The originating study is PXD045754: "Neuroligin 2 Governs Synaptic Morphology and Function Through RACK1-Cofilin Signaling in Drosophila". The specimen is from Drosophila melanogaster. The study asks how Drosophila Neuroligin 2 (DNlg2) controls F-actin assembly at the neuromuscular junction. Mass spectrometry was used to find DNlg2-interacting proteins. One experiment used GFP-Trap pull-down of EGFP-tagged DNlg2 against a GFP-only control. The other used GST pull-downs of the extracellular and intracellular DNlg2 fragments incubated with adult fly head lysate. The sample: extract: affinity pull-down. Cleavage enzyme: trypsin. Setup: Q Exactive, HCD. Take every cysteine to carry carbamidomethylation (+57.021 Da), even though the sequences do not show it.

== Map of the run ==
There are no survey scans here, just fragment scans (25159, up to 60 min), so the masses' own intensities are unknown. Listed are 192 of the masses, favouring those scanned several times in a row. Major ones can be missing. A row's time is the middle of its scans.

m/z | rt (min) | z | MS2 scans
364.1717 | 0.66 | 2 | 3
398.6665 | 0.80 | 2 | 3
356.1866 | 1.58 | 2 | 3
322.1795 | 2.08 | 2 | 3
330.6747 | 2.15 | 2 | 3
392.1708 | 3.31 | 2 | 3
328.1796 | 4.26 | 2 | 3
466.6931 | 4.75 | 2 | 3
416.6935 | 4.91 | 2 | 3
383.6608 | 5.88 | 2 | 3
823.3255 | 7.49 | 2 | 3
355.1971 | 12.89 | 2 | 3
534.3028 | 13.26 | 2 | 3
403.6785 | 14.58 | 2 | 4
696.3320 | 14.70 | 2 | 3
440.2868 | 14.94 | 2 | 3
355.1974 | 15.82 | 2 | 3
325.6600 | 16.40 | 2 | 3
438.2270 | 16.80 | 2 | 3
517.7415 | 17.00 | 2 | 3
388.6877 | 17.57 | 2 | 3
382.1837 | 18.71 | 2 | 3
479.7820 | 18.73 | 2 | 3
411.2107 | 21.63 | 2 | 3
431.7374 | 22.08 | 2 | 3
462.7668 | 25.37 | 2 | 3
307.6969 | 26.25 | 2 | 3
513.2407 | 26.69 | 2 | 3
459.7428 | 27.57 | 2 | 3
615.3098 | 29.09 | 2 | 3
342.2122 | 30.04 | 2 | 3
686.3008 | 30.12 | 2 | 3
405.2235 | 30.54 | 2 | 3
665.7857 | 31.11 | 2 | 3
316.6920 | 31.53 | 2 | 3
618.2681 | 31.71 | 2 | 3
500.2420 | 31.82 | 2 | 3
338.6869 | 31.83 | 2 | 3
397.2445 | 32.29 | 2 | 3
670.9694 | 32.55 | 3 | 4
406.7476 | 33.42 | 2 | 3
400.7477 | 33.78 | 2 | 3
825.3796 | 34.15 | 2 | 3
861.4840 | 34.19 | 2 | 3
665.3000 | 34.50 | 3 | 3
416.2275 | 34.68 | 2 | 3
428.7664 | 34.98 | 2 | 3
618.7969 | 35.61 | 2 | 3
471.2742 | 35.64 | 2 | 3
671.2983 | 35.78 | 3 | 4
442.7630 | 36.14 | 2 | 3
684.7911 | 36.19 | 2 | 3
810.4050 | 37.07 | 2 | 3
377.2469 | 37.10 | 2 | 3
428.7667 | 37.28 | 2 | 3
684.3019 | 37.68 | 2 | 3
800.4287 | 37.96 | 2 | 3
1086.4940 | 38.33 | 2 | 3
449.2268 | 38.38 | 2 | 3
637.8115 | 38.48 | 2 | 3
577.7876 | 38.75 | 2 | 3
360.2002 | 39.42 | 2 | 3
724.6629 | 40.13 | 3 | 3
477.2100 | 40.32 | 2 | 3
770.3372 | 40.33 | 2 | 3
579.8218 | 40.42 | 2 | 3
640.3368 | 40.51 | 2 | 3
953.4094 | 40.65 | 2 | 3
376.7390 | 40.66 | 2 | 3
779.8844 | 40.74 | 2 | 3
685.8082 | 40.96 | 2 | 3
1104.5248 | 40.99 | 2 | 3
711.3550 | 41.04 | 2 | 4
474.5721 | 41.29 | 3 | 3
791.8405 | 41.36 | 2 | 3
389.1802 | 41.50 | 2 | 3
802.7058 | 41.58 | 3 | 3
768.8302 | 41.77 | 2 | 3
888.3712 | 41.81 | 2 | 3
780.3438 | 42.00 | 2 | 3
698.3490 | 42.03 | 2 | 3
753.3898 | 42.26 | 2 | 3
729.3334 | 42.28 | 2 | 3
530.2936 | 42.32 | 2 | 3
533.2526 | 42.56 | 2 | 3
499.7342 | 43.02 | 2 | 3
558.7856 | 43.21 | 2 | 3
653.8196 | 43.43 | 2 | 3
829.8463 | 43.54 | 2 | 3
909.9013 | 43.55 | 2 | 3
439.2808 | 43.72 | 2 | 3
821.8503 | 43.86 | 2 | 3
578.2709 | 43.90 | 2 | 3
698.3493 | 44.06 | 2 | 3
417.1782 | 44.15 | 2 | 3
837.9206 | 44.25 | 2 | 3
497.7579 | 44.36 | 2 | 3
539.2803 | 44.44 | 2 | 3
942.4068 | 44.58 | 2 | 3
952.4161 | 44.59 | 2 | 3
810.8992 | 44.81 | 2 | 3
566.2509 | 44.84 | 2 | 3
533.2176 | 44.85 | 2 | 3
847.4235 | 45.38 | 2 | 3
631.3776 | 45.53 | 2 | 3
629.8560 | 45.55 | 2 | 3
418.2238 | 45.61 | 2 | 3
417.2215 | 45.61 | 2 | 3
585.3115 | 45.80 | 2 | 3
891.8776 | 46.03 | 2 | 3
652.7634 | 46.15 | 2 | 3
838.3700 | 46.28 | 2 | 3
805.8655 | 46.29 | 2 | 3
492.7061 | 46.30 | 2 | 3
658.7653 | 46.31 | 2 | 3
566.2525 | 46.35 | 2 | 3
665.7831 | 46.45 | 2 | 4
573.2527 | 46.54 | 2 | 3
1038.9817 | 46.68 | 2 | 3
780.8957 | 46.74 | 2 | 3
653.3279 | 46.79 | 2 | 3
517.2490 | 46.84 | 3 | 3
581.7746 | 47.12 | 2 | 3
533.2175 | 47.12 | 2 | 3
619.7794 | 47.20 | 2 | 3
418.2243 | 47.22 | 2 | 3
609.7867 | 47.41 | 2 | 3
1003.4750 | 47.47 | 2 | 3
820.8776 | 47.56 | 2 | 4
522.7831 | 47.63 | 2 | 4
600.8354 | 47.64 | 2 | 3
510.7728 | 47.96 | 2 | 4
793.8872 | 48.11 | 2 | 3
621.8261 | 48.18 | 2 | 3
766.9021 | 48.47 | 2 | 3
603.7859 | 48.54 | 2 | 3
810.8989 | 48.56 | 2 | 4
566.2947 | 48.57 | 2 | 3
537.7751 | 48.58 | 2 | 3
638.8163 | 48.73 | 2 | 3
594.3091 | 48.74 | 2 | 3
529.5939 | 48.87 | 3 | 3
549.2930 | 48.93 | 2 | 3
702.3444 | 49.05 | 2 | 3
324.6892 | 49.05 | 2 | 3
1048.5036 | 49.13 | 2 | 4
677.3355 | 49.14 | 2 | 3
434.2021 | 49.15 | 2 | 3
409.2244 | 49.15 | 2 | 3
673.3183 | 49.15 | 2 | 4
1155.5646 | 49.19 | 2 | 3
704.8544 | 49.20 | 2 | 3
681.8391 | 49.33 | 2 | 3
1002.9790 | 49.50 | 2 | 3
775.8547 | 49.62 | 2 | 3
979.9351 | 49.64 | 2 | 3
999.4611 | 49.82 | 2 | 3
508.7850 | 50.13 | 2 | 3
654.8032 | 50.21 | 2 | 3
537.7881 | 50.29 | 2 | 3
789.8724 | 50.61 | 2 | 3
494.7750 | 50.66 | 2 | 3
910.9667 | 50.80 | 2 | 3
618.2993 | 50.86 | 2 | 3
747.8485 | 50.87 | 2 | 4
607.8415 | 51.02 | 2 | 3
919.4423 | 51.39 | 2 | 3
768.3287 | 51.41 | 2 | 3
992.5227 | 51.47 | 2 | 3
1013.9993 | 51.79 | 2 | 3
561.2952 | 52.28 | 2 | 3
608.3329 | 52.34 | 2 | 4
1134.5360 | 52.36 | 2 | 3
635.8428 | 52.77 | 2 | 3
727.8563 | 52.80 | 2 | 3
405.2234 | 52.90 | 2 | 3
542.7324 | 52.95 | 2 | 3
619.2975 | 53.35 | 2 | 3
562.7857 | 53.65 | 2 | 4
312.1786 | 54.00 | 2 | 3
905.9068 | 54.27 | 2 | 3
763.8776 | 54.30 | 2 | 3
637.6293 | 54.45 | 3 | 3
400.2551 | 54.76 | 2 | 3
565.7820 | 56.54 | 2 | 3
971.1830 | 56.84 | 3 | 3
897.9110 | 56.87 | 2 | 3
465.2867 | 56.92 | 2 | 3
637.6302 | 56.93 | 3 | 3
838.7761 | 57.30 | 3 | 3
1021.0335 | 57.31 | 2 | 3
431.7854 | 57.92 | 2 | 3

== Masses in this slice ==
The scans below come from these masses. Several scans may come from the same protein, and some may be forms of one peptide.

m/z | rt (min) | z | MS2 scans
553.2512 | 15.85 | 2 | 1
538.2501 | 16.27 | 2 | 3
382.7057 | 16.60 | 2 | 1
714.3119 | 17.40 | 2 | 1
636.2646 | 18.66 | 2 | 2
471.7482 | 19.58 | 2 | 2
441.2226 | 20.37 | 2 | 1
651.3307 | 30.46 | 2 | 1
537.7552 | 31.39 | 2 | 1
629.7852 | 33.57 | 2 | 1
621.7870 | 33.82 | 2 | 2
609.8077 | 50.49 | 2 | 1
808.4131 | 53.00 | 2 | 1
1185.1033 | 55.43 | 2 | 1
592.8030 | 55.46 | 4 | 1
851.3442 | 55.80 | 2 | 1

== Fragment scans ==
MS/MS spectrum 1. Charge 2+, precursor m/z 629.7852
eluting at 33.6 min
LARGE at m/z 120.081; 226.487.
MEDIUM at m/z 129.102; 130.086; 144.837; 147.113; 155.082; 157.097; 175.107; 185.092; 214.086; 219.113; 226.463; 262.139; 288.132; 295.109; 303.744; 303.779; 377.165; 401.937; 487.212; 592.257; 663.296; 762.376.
Explained peaks: 147.11 [y1 +K]; 262.14 [y2 +D]; 377.17 [y3 +D]; 592.26 [y5 +SQ]; 663.30 [y6 +A]; 762.38 [y7 +V]; 129.10 [y1-H2O]; 130.09 [y1-NH3]; 487.21 [y4-H2O]; 185.09 [b2-H2O]; 175.11 [a2]; 295.11 [internal FM(ox)]; 120.08 [imm. F]
Ranking: {"TTFM(ox)VASQDDK": 0.99}
Source protein: FI09332p (CG7671-RA, B5RJQ1)

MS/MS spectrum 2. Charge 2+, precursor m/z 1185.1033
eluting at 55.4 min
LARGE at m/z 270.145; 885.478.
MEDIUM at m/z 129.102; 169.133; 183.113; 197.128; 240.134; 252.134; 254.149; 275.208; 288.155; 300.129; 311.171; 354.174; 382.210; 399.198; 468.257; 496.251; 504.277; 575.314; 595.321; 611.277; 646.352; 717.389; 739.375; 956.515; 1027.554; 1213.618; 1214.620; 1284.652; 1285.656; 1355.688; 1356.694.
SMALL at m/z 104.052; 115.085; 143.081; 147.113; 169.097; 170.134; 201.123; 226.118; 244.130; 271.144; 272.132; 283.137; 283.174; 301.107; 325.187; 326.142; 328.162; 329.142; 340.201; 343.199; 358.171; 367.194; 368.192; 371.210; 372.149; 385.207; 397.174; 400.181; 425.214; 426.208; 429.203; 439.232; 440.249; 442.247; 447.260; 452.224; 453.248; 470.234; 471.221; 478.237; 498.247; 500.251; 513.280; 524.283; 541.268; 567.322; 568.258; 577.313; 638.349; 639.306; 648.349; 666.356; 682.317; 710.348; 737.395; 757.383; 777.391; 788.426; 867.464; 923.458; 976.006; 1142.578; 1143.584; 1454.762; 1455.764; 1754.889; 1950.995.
Explained peaks: 147.11 [y1 +K]; 275.21 [y2 +K]; 447.26 [y4 +GD]; 504.28 [y5 +G]; 575.31 [y6 +A]; 646.35 [y7 +A]; 717.39 [y8 +A]; 788.43 [y9 +A]; 885.48 [y10 +P]; 956.52 [y11 +A]; 1027.55 [y12 +A]; 1142.58 [y13 +D]; 1213.62 [y14 +A]; 1284.65 [y15 +A]; 1355.69 [y16 +A]; 1454.76 [y17 +V]; 201.12 [b2 +LS]; 288.16 [b3 +S]; 129.10 [y1-H2O]; 867.46 [y10-H2O]; 183.11 [b2-H2O]; 270.15 [b3-H2O]; 240.13 [internal AAP]; 254.15 [internal PVG]; 311.17 [internal PVGG]; 358.17 [internal GGDK]; 368.19 [internal PVGGG]; 382.21 [internal PAAAA]; 425.21 [internal PVGGGG]; 439.23 [internal PAAAAG]; 104.05 [imm. M]; 1143.58 [y13 iso1]; 1214.62 [y14 iso1]; 1285.66 [y15 iso1]; 1356.69 [y16 iso1]; 1455.76 [y17 iso1]
Ranking: {"LSSMPVGGGGAVAAADAAPAAAAGGDKK as its M+1 isotope": 0.99}
Source protein: Large ribosomal subunit protein P2 (RpLP2, P05389)

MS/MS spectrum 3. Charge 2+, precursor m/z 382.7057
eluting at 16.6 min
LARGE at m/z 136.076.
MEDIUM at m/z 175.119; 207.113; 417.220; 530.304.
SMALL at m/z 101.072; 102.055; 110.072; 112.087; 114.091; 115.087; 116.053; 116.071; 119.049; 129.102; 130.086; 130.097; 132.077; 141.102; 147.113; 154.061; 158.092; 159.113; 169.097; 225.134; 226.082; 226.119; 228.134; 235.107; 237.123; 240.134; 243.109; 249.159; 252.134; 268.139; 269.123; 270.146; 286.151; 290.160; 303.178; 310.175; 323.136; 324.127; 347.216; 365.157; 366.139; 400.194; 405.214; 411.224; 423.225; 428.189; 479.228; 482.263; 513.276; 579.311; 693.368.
Explained peaks: 175.12 [y1 +R]; 303.18 [y2 +Q]; 405.21 [b4]; 158.09 [y1-NH3]; 286.15 [y2-NH3]; 240.13 [b3-H2O]; 101.07 [imm. Q]; 112.09 [imm. R-NH3]
Ranking: {"LSGFGQR": 0.80, "LSFGGQR": 0.10}
Source protein: Splicing factor 45 (CG17540, Q6NL39), if the peptide is right

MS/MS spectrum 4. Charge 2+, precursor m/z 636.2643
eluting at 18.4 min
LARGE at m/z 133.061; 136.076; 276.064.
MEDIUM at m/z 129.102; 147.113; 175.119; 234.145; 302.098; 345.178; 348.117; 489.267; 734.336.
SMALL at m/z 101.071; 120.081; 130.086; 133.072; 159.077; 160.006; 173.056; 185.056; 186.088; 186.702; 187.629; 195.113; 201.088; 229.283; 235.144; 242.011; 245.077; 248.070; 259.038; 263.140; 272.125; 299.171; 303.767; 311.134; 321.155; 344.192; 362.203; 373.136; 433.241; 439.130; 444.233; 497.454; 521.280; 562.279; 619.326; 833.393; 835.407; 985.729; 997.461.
Explained peaks: 147.11 [y1 +K]; 234.15 [y2 +S]; 362.20 [y3 +Q]; 433.24 [y4 +A]; 562.28 [y5 +E]; 734.34 [y7 +GD]; 833.39 [y8 +V]; 276.06 [b2 +DC]; 439.13 [b3 +Y]; 129.10 [y1-H2O]; 130.09 [y1-NH3]; 344.19 [y3-H2O]; 345.18 [y3-NH3]; 248.07 [a2]; 173.06 [internal GD]; 201.09 [internal EA]; 235.14 [internal YV-CO]; 245.08 [internal DE]; 263.14 [internal YV]; 272.13 [internal VGD]; 302.10 [internal GDE]; 373.14 [internal GDEA]; 101.07 [imm. Q]; 136.08 [imm. Y]
Ranking: {"DCYVGDEAQSK": 0.99}
Source protein: Actin, larval muscle (Act79B, P02574)

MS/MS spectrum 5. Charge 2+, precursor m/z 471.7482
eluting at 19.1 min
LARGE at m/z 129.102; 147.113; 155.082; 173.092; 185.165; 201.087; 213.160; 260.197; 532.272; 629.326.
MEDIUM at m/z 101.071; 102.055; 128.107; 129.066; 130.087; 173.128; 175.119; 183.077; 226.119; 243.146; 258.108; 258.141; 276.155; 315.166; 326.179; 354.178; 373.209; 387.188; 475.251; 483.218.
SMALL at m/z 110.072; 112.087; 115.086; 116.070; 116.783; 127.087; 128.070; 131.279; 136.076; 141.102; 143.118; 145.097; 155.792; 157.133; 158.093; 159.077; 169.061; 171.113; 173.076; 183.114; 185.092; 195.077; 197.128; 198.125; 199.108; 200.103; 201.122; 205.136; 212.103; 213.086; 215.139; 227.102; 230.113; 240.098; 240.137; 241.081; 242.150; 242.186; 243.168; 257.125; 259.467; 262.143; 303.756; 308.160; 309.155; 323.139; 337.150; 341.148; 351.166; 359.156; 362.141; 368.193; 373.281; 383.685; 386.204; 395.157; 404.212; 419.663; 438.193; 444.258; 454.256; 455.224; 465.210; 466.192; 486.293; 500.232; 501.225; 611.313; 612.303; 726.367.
Explained peaks: 147.11 [y1 +K]; 276.16 [y2 +E]; 404.21 [y3 +Q]; 475.25 [y4 +A]; 532.27 [y5 +G]; 629.33 [y6 +P]; 315.17 [y6++]; 201.09 [b2 +EA]; 129.10 [y1-H2O]; 130.09 [y1-NH3]; 386.20 [y3-H2O]; 387.19 [y3-NH3]; 611.31 [y6-H2O]; 612.30 [y6-NH3]; 183.08 [b2-H2O]; 102.06 [a1]; 173.09 [a2]; 226.12 [internal PGA]; 257.13 [internal GAQ]; 354.18 [internal PGAQ]; 483.22 [internal PGAQE]; 101.07 [imm. Q]
Ranking: {"EALPGAQEK": 0.99}
Source protein: Ribosome assembly protein 1 (CG10162, Q9VV61)

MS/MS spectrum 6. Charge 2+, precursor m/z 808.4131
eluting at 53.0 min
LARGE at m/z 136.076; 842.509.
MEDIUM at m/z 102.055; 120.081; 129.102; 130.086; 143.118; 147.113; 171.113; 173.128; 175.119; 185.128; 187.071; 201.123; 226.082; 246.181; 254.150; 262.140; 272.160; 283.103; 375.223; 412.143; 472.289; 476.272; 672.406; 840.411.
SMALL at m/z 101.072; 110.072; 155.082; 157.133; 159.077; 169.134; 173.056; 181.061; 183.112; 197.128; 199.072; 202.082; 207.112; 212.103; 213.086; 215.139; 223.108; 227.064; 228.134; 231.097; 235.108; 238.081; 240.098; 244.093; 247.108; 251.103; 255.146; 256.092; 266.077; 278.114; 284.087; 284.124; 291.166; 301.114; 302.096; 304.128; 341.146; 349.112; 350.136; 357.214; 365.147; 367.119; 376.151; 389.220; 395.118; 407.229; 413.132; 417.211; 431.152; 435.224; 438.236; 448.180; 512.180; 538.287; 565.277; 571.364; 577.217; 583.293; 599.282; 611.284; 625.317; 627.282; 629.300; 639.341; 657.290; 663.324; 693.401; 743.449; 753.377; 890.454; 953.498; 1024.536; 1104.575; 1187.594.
Explained peaks: 175.12 [y1 +R]; 663.32 [y5]; 890.45 [y7 +NL]; 1104.58 [y9 +TI]; 840.41 [b8]; 953.50 [b9 +L]; 102.06 [a1]; 201.12 [a2]; 101.07 [imm. Q]
Ranking: {"EVPGETINLQTCVR": 0.65}
Source protein: RE22242p (serp, Q86P23), if the peptide is right
Apparently also in the isolation window: ENGEYALSNYTEVK, 2+, precursor 808.88. Ions: 147.11 [y1]; 244.09 [b2]; 246.18 [y2]; 301.11 [b3]; 375.22 [y3]; 476.27 [y4]; 753.38 [y6]; 1024.54 [y9]; 1187.59 [y10]

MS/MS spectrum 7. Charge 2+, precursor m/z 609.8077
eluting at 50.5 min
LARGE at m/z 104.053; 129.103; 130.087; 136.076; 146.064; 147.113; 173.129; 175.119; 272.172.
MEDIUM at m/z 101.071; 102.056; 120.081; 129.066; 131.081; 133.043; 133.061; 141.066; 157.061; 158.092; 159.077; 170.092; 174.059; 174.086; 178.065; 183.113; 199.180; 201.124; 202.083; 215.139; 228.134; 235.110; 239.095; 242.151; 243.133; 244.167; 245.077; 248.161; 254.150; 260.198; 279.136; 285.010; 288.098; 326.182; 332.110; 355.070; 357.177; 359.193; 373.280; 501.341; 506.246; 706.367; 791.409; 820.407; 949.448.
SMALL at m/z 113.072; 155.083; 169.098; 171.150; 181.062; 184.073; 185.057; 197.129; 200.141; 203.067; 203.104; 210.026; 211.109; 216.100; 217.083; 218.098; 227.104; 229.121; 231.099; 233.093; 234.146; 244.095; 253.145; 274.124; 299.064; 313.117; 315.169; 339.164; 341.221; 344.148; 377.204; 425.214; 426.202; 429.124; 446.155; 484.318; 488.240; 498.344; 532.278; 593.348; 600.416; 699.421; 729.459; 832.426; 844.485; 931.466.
Explained peaks: 147.11 [y1 +K]; 260.20 [y2 +I]; 373.28 [y3 +L]; 501.34 [y4 +Q]; 600.42 [y5 +V]; 729.46 [y6 +E]; 844.49 [y7 +D]; 174.06 [b1 +(ac)-M]; 288.10 [b2 +N]; 129.10 [y1-H2O]; 130.09 [y1-NH3]; 484.32 [y4-NH3]; 146.06 [a1]; 332.11 [internal SDE]; 341.22 [internal VQL]; 344.15 [internal DEV]; 357.18 [internal EVQ]; 446.16 [internal NSDE]; 101.07 [imm. Q]; 102.06 [imm. E]; 104.05 [imm. M]
Ranking: {"(ac)-MNSDEVQLIK": 0.99}
Source protein: Globin (glob1, Q9U1K3)

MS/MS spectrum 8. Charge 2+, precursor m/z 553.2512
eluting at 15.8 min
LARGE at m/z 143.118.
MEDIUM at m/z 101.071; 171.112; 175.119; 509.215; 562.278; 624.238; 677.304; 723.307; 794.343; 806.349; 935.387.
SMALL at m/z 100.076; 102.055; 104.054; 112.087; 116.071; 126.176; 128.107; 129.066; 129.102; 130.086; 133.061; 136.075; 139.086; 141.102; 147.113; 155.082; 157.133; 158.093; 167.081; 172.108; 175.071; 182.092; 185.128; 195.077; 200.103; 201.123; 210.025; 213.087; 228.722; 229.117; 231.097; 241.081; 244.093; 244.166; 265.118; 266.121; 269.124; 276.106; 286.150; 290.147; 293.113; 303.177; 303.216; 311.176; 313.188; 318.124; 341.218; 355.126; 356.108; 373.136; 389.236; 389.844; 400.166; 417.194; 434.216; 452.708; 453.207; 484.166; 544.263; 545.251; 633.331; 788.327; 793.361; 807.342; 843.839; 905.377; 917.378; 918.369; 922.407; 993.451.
Explained peaks: 175.12 [y1 +R]; 303.18 [y2 +Q]; 434.22 [y3 +M]; 562.28 [y4 +Q]; 677.30 [y5 +D]; 806.35 [y6 +E]; 935.39 [y7 +E]; 171.11 [b2 +AV]; 158.09 [y1-NH3]; 286.15 [y2-NH3]; 417.19 [y3-NH3]; 544.26 [y4-H2O]; 545.25 [y4-NH3]; 788.33 [y6-H2O]; 917.38 [y7-H2O]; 918.37 [y7-NH3]; 509.22 [y8-NH3++]; 143.12 [a2]; 201.12 [internal VE-CO]; 229.12 [internal VE]; 244.09 [internal DQ]; 355.13 [internal EDQ-H2O]; 373.14 [internal EDQ]; 101.07 [imm. Q]; 102.06 [imm. E]; 104.05 [imm. M]; 112.09 [imm. R-NH3]
Ranking: {"AVEEDQMQR": 0.99}
Source protein: FI09332p (CG7671-RA, B5RJQ1)

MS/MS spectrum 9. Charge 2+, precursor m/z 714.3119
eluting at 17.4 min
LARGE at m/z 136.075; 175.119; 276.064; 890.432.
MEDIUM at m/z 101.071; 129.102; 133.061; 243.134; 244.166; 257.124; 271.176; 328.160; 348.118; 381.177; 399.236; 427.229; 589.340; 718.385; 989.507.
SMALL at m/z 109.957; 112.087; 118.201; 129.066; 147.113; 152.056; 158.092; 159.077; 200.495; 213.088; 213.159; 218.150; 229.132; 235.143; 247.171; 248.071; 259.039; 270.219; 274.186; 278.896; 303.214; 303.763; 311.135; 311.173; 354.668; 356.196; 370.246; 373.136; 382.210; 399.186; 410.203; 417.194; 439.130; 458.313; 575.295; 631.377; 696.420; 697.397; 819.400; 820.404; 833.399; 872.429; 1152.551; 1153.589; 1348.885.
Against scan 4, this peptide measures about 156.10 Da heavier. Shared peaks include scan 4's b2 and b3. Shifted by that mass: that scan's y1 to 303.21 (y2 here), y4 to 589.34 (y5 here), y5 to 718.39 (y6 here), y7 to 890.43 (y8 here), y8 to 989.51 (y9 here).
Explained peaks: 175.12 [y1 +R]; 303.21 [y2 +K]; 589.34 [y5 +AQS]; 718.39 [y6 +E]; 833.40 [y7 +D]; 890.43 [y8 +G]; 989.51 [y9 +V]; 1152.55 [y10 +Y]; 276.06 [b2 +DC]; 439.13 [b3 +Y]; 158.09 [y1-NH3]; 872.43 [y8-H2O]; 248.07 [a2]; 373.14 [internal GDEA]; 101.07 [imm. Q]; 112.09 [imm. R-NH3]; 136.08 [imm. Y]
Ranking: {"DCYVGDEAQSKR": 0.99}
Source protein: Actin, larval muscle (Act79B, P02574)

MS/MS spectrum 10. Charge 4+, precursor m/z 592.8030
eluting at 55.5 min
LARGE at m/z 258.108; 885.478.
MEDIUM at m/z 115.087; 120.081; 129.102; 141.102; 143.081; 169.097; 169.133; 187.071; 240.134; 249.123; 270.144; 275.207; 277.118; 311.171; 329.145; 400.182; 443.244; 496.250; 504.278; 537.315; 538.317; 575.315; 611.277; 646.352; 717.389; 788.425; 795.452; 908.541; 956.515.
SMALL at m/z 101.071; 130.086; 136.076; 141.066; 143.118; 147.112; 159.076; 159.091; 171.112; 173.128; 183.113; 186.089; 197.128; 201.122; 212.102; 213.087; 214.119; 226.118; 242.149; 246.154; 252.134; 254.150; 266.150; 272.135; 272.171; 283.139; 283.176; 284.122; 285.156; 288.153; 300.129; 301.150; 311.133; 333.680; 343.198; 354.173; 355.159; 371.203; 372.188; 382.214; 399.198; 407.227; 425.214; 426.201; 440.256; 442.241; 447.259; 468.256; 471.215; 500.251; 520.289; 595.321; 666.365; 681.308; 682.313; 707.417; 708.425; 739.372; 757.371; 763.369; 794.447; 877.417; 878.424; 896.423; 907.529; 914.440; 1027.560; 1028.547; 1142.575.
Explained peaks: 147.11 [y1 +K]; 275.21 [y2 +K]; 447.26 [y4 +GD]; 504.28 [y5 +G]; 575.32 [y6 +A]; 646.35 [y7 +A]; 717.39 [y8 +A]; 788.43 [y9 +A]; 885.48 [y10 +P]; 443.24 [y10++]; 956.52 [y11 +A]; 1027.56 [y12 +A]; 1142.58 [y13 +D]; 201.12 [b2 +LS]; 288.15 [b3 +S]; 914.44 [b11]; 129.10 [y1-H2O]; 130.09 [y1-NH3]; 183.11 [b2-H2O]; 270.14 [b3-H2O]; 896.42 [b11-H2O]; 173.13 [a2]; 186.09 [internal GGA]; 214.12 [internal VGG]; 240.13 [internal AAP]; 242.15 [internal AVA]; 254.15 [internal PVG]; 258.11 [internal AAD]; 285.16 [internal GGAV]; 301.15 [internal GDK]; 311.17 [internal PVGG]; 329.15 [internal AAAD]; 355.16 [internal DAAP]; 425.21 [internal PVGGGG]
Ranking: {"LSSMPVGGGGAVAAADAAPAAAAGGDKK": 0.99}
Source protein: Large ribosomal subunit protein P2 (RpLP2, P05389)

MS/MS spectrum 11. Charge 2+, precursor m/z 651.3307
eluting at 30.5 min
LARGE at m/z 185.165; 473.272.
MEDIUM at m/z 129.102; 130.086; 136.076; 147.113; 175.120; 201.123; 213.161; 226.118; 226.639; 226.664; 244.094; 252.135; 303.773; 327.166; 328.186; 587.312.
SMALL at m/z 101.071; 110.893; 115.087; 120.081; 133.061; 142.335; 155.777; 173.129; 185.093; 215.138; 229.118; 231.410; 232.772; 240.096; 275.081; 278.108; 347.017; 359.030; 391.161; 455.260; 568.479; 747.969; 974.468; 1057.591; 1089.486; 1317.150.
Explained peaks: 147.11 [y1 +K]; 473.27 [y4 +PQT]; 587.31 [y5 +N]; 974.47 [y8 +LCN]; 1089.49 [y9 +D]; 213.16 [b2 +VI]; 328.19 [b3 +D]; 129.10 [y1-H2O]; 130.09 [y1-NH3]; 455.26 [y4-H2O]; 185.17 [a2]; 201.12 [internal ID-CO]; 226.12 [internal PQ]; 229.12 [internal ID]; 275.08 [internal CN]; 327.17 [internal PQT]; 101.07 [imm. Q]
Ranking: {"VIDLCNNPQTK": 0.99}
Source protein: UDP-glucose:glycoprotein glucosyltransferase (Uggt, Q09332)

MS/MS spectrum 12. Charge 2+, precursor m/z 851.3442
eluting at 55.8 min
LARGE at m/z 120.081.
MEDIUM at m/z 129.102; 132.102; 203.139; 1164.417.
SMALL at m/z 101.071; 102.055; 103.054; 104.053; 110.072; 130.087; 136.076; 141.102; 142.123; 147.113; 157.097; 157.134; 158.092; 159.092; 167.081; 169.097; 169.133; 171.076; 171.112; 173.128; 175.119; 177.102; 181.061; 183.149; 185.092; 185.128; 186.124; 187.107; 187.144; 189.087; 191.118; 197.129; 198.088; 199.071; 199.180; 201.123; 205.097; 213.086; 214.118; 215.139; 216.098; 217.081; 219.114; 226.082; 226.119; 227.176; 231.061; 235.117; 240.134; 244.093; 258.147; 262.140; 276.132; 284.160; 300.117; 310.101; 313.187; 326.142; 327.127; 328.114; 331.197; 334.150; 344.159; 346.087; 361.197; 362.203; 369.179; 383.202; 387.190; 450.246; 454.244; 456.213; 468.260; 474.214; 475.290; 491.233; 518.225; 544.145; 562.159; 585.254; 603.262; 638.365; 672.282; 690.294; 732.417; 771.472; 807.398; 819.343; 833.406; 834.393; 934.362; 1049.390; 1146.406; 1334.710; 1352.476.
Explained peaks: 132.10 [y1 +L]; 203.14 [y2 +A]; 258.15 [b2 +KE]; 387.19 [b3 +E]; 474.21 [b4 +S]; 603.26 [b5 +E]; 690.29 [b6 +S]; 819.34 [b7 +E]; 934.36 [b8 +D]; 1049.39 [b9 +D]; 1164.42 [b10 +D]; 1352.48 [b12 +MG]; 185.13 [y2-H2O]; 240.13 [b2-H2O]; 369.18 [b3-H2O]; 456.21 [b4-H2O]; 585.25 [b5-H2O]; 672.28 [b6-H2O]; 1146.41 [b10-H2O]; 276.13 [internal GFA]; 346.09 [internal DDD]; 102.06 [imm. E]; 104.05 [imm. M]; 120.08 [imm. F]
Ranking: {"KEESESEDDDMGFAL": 0.99}
Source protein: Large ribosomal subunit protein P2 (RpLP2, P05389)

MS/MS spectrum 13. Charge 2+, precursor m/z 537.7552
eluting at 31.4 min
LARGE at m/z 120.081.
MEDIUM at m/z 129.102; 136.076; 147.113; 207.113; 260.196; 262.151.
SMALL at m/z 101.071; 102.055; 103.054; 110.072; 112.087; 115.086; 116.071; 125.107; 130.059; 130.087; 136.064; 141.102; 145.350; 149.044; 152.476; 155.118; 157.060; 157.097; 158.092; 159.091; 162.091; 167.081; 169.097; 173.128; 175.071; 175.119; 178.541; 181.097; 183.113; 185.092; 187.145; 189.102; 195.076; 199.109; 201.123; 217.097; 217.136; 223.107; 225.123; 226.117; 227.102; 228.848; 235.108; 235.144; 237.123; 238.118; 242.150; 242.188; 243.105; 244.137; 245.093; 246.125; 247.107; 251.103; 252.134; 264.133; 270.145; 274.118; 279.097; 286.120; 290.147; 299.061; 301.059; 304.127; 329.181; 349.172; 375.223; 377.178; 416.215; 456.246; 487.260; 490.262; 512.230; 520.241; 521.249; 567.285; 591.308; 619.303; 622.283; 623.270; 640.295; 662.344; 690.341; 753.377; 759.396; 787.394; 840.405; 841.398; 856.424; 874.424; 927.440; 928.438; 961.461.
Explained peaks: 147.11 [y1 +K]; 349.17 [y3 +SD]; 512.23 [y4 +Y]; 640.30 [y5 +Q]; 753.38 [y6 +L]; 840.41 [y7 +S]; 927.44 [y8 +S]; 235.11 [b2 +FS]; 129.10 [y1-H2O]; 130.09 [y1-NH3]; 622.28 [y5-H2O]; 623.27 [y5-NH3]; 217.10 [b2-H2O]; 304.13 [b3-H2O]; 207.11 [a2]; 329.18 [internal SLQ]; 416.22 [internal SSLQ]; 101.07 [imm. Q]; 120.08 [imm. F]; 136.08 [imm. Y]; 928.44 [y8 iso1]
Ranking: {"FSSLQYSDK": 0.90}
Source protein: UDP-glucose:glycoprotein glucosyltransferase (Uggt, Q09332)

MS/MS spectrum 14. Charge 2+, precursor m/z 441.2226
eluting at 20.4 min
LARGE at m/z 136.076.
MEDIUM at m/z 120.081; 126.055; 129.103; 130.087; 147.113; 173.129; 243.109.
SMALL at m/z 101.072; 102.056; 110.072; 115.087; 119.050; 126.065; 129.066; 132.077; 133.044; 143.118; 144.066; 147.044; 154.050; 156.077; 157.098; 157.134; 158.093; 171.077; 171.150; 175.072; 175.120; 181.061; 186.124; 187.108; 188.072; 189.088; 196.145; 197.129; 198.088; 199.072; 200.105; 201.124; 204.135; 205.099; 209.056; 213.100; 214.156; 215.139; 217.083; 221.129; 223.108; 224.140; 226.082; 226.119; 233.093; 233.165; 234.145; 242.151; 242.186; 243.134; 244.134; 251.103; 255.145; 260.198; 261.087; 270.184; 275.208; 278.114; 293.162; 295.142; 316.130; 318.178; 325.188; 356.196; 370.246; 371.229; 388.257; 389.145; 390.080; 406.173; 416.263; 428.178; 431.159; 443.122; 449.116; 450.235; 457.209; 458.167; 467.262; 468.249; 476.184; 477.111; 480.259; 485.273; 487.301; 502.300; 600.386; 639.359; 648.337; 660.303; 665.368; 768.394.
Explained peaks: 147.11 [y1 +K]; 260.20 [y2 +L]; 388.26 [y3 +Q]; 502.30 [y4 +N]; 665.37 [y5 +Y]; 217.08 [b2 +ES]; 129.10 [y1-H2O]; 130.09 [y1-NH3]; 242.19 [y2-H2O]; 370.25 [y3-H2O]; 371.23 [y3-NH3]; 485.27 [y4-NH3]; 648.34 [y5-NH3]; 199.07 [b2-H2O]; 476.18 [b4-H2O]; 102.06 [a1]; 189.09 [a2]; 356.20 [internal NQL]; 406.17 [internal YNQ]; 101.07 [imm. Q]; 136.08 [imm. Y]
Ranking: {"ESYNQLK": 0.99}
Source protein: Globin (glob1, Q9U1K3)

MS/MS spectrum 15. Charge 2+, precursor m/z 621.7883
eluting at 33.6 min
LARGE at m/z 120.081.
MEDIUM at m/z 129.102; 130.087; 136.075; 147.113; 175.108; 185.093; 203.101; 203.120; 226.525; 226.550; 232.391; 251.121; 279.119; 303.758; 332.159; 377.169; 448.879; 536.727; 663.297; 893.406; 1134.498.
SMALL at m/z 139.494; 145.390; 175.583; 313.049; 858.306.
Against scan 1, this peptide measures about 15.99 Da lighter. The peaks in common include scan 1's y1, y3 and y6.
Explained peaks: 147.11 [y1 +K]; 377.17 [y3 +DD]; 663.30 [y6 +ASQ]; 893.41 [y8 +MV]; 203.10 [b2 +TT]; 129.10 [y1-H2O]; 130.09 [y1-NH3]; 185.09 [b2-H2O]; 332.16 [b3-H2O]; 175.11 [a2]; 251.12 [internal FM-CO]; 279.12 [internal FM]; 120.08 [imm. F]
Ranking: {"TTFMVASQDDK": 0.99}
Source protein: FI09332p (CG7671-RA, B5RJQ1)

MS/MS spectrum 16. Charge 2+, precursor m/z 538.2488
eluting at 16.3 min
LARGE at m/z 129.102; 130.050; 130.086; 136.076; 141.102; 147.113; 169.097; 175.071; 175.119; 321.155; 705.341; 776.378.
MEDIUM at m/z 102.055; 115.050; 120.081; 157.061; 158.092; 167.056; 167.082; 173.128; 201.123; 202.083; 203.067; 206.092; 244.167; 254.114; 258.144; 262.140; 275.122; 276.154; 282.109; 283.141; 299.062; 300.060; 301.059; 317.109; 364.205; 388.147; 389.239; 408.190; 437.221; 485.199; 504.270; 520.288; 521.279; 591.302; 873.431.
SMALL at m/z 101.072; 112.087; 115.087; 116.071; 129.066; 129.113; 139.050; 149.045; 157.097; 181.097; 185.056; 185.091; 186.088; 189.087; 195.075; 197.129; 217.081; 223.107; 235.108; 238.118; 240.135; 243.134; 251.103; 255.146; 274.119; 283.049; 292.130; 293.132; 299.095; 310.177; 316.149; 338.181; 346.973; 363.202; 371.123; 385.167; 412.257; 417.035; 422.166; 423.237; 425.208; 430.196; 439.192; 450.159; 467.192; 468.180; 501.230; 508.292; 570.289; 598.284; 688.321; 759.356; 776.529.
Explained peaks: 147.11 [y1 +K]; 276.15 [y2 +E]; 389.24 [y3 +L]; 504.27 [y4 +D]; 591.30 [y5 +S]; 705.34 [y6 +N]; 776.38 [y7 +A]; 873.43 [y8 +P]; 437.22 [y8++]; 203.07 [b2 +DS]; 485.20 [b5 +PAN]; 129.10 [y1-H2O]; 130.09 [y1-NH3]; 258.14 [y2-H2O]; 688.32 [y6-NH3]; 759.36 [y7-NH3]; 185.06 [b2-H2O]; 282.11 [b3-H2O]; 467.19 [b5-H2O]; 175.07 [a2]; 283.14 [internal PAN]; 316.15 [internal SDL]; 317.11 [internal NSD]; 388.15 [internal ANSD]; 430.20 [internal NSDL]; 598.28 [internal PANSDL]; 102.06 [imm. E]
Ranking: {"DSPANSDLEK": 0.99}
Source protein: Large ribosomal subunit protein P2 (RpLP2, P05389)

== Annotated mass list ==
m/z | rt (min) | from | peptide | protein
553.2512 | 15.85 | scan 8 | AVEEDQMQR | FI09332p (B5RJQ1)
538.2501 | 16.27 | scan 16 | DSPANSDLEK | RpLP2
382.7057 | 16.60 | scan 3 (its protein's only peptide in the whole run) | LSGFGQR (uncertain) | Splicing factor 45 (Q6NL39), if the peptide is right (rests on one peptide)
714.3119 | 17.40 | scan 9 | DCYVGDEAQSKR | Act79B
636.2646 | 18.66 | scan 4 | DCYVGDEAQSK | Act79B
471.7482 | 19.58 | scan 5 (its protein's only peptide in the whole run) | EALPGAQEK | Ribosome assembly protein 1 (Q9VV61) (rests on one peptide)
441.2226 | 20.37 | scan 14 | ESYNQLK | glob1
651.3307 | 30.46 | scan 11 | VIDLCNNPQTK | Uggt
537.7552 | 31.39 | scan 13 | FSSLQYSDK | Uggt
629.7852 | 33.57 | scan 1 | TTFM(ox)VASQDDK | FI09332p (B5RJQ1)
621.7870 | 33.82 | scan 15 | TTFMVASQDDK | FI09332p (B5RJQ1)
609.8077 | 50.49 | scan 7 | (ac)-MNSDEVQLIK | glob1
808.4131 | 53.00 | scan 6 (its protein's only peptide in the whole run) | EVPGETINLQTCVR (uncertain) | serp, if the peptide is right (rests on one peptide)
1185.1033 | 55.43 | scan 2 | LSSMPVGGGGAVAAADAAPAAAAGGDKK as its M+1 isotope | RpLP2
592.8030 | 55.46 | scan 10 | LSSMPVGGGGAVAAADAAPAAAAGGDKK | RpLP2
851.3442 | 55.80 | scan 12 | KEESESEDDDMGFAL | RpLP2

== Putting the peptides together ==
- Scans 1, 8 and 15: 2 peptides of FI09332p (CG7671-RA, B5RJQ1). These scans cover residues 126-134 and 229-239 of its 379 residues.
- Scans 2, 10, 12 and 16: 3 peptides of Large ribosomal subunit protein P2 (RpLP2, P05389). These scans cover residues 16-25, 62-89 and 97-111 of its 113 residues.
- Scans 4 and 9: 2 peptides of Actin, larval muscle (Act79B, P02574). These scans cover residues 52-63 of its 376 residues.
- Scans 7 and 14: 2 peptides of Globin (glob1, Q9U1K3). These scans cover residues 1-10 and 104-110 of its 153 residues.
- Scans 11 and 13: 2 peptides of UDP-glucose:glycoprotein glucosyltransferase (Uggt, Q09332). These scans cover residues 897-905 and 1473-1483 of its 1548 residues.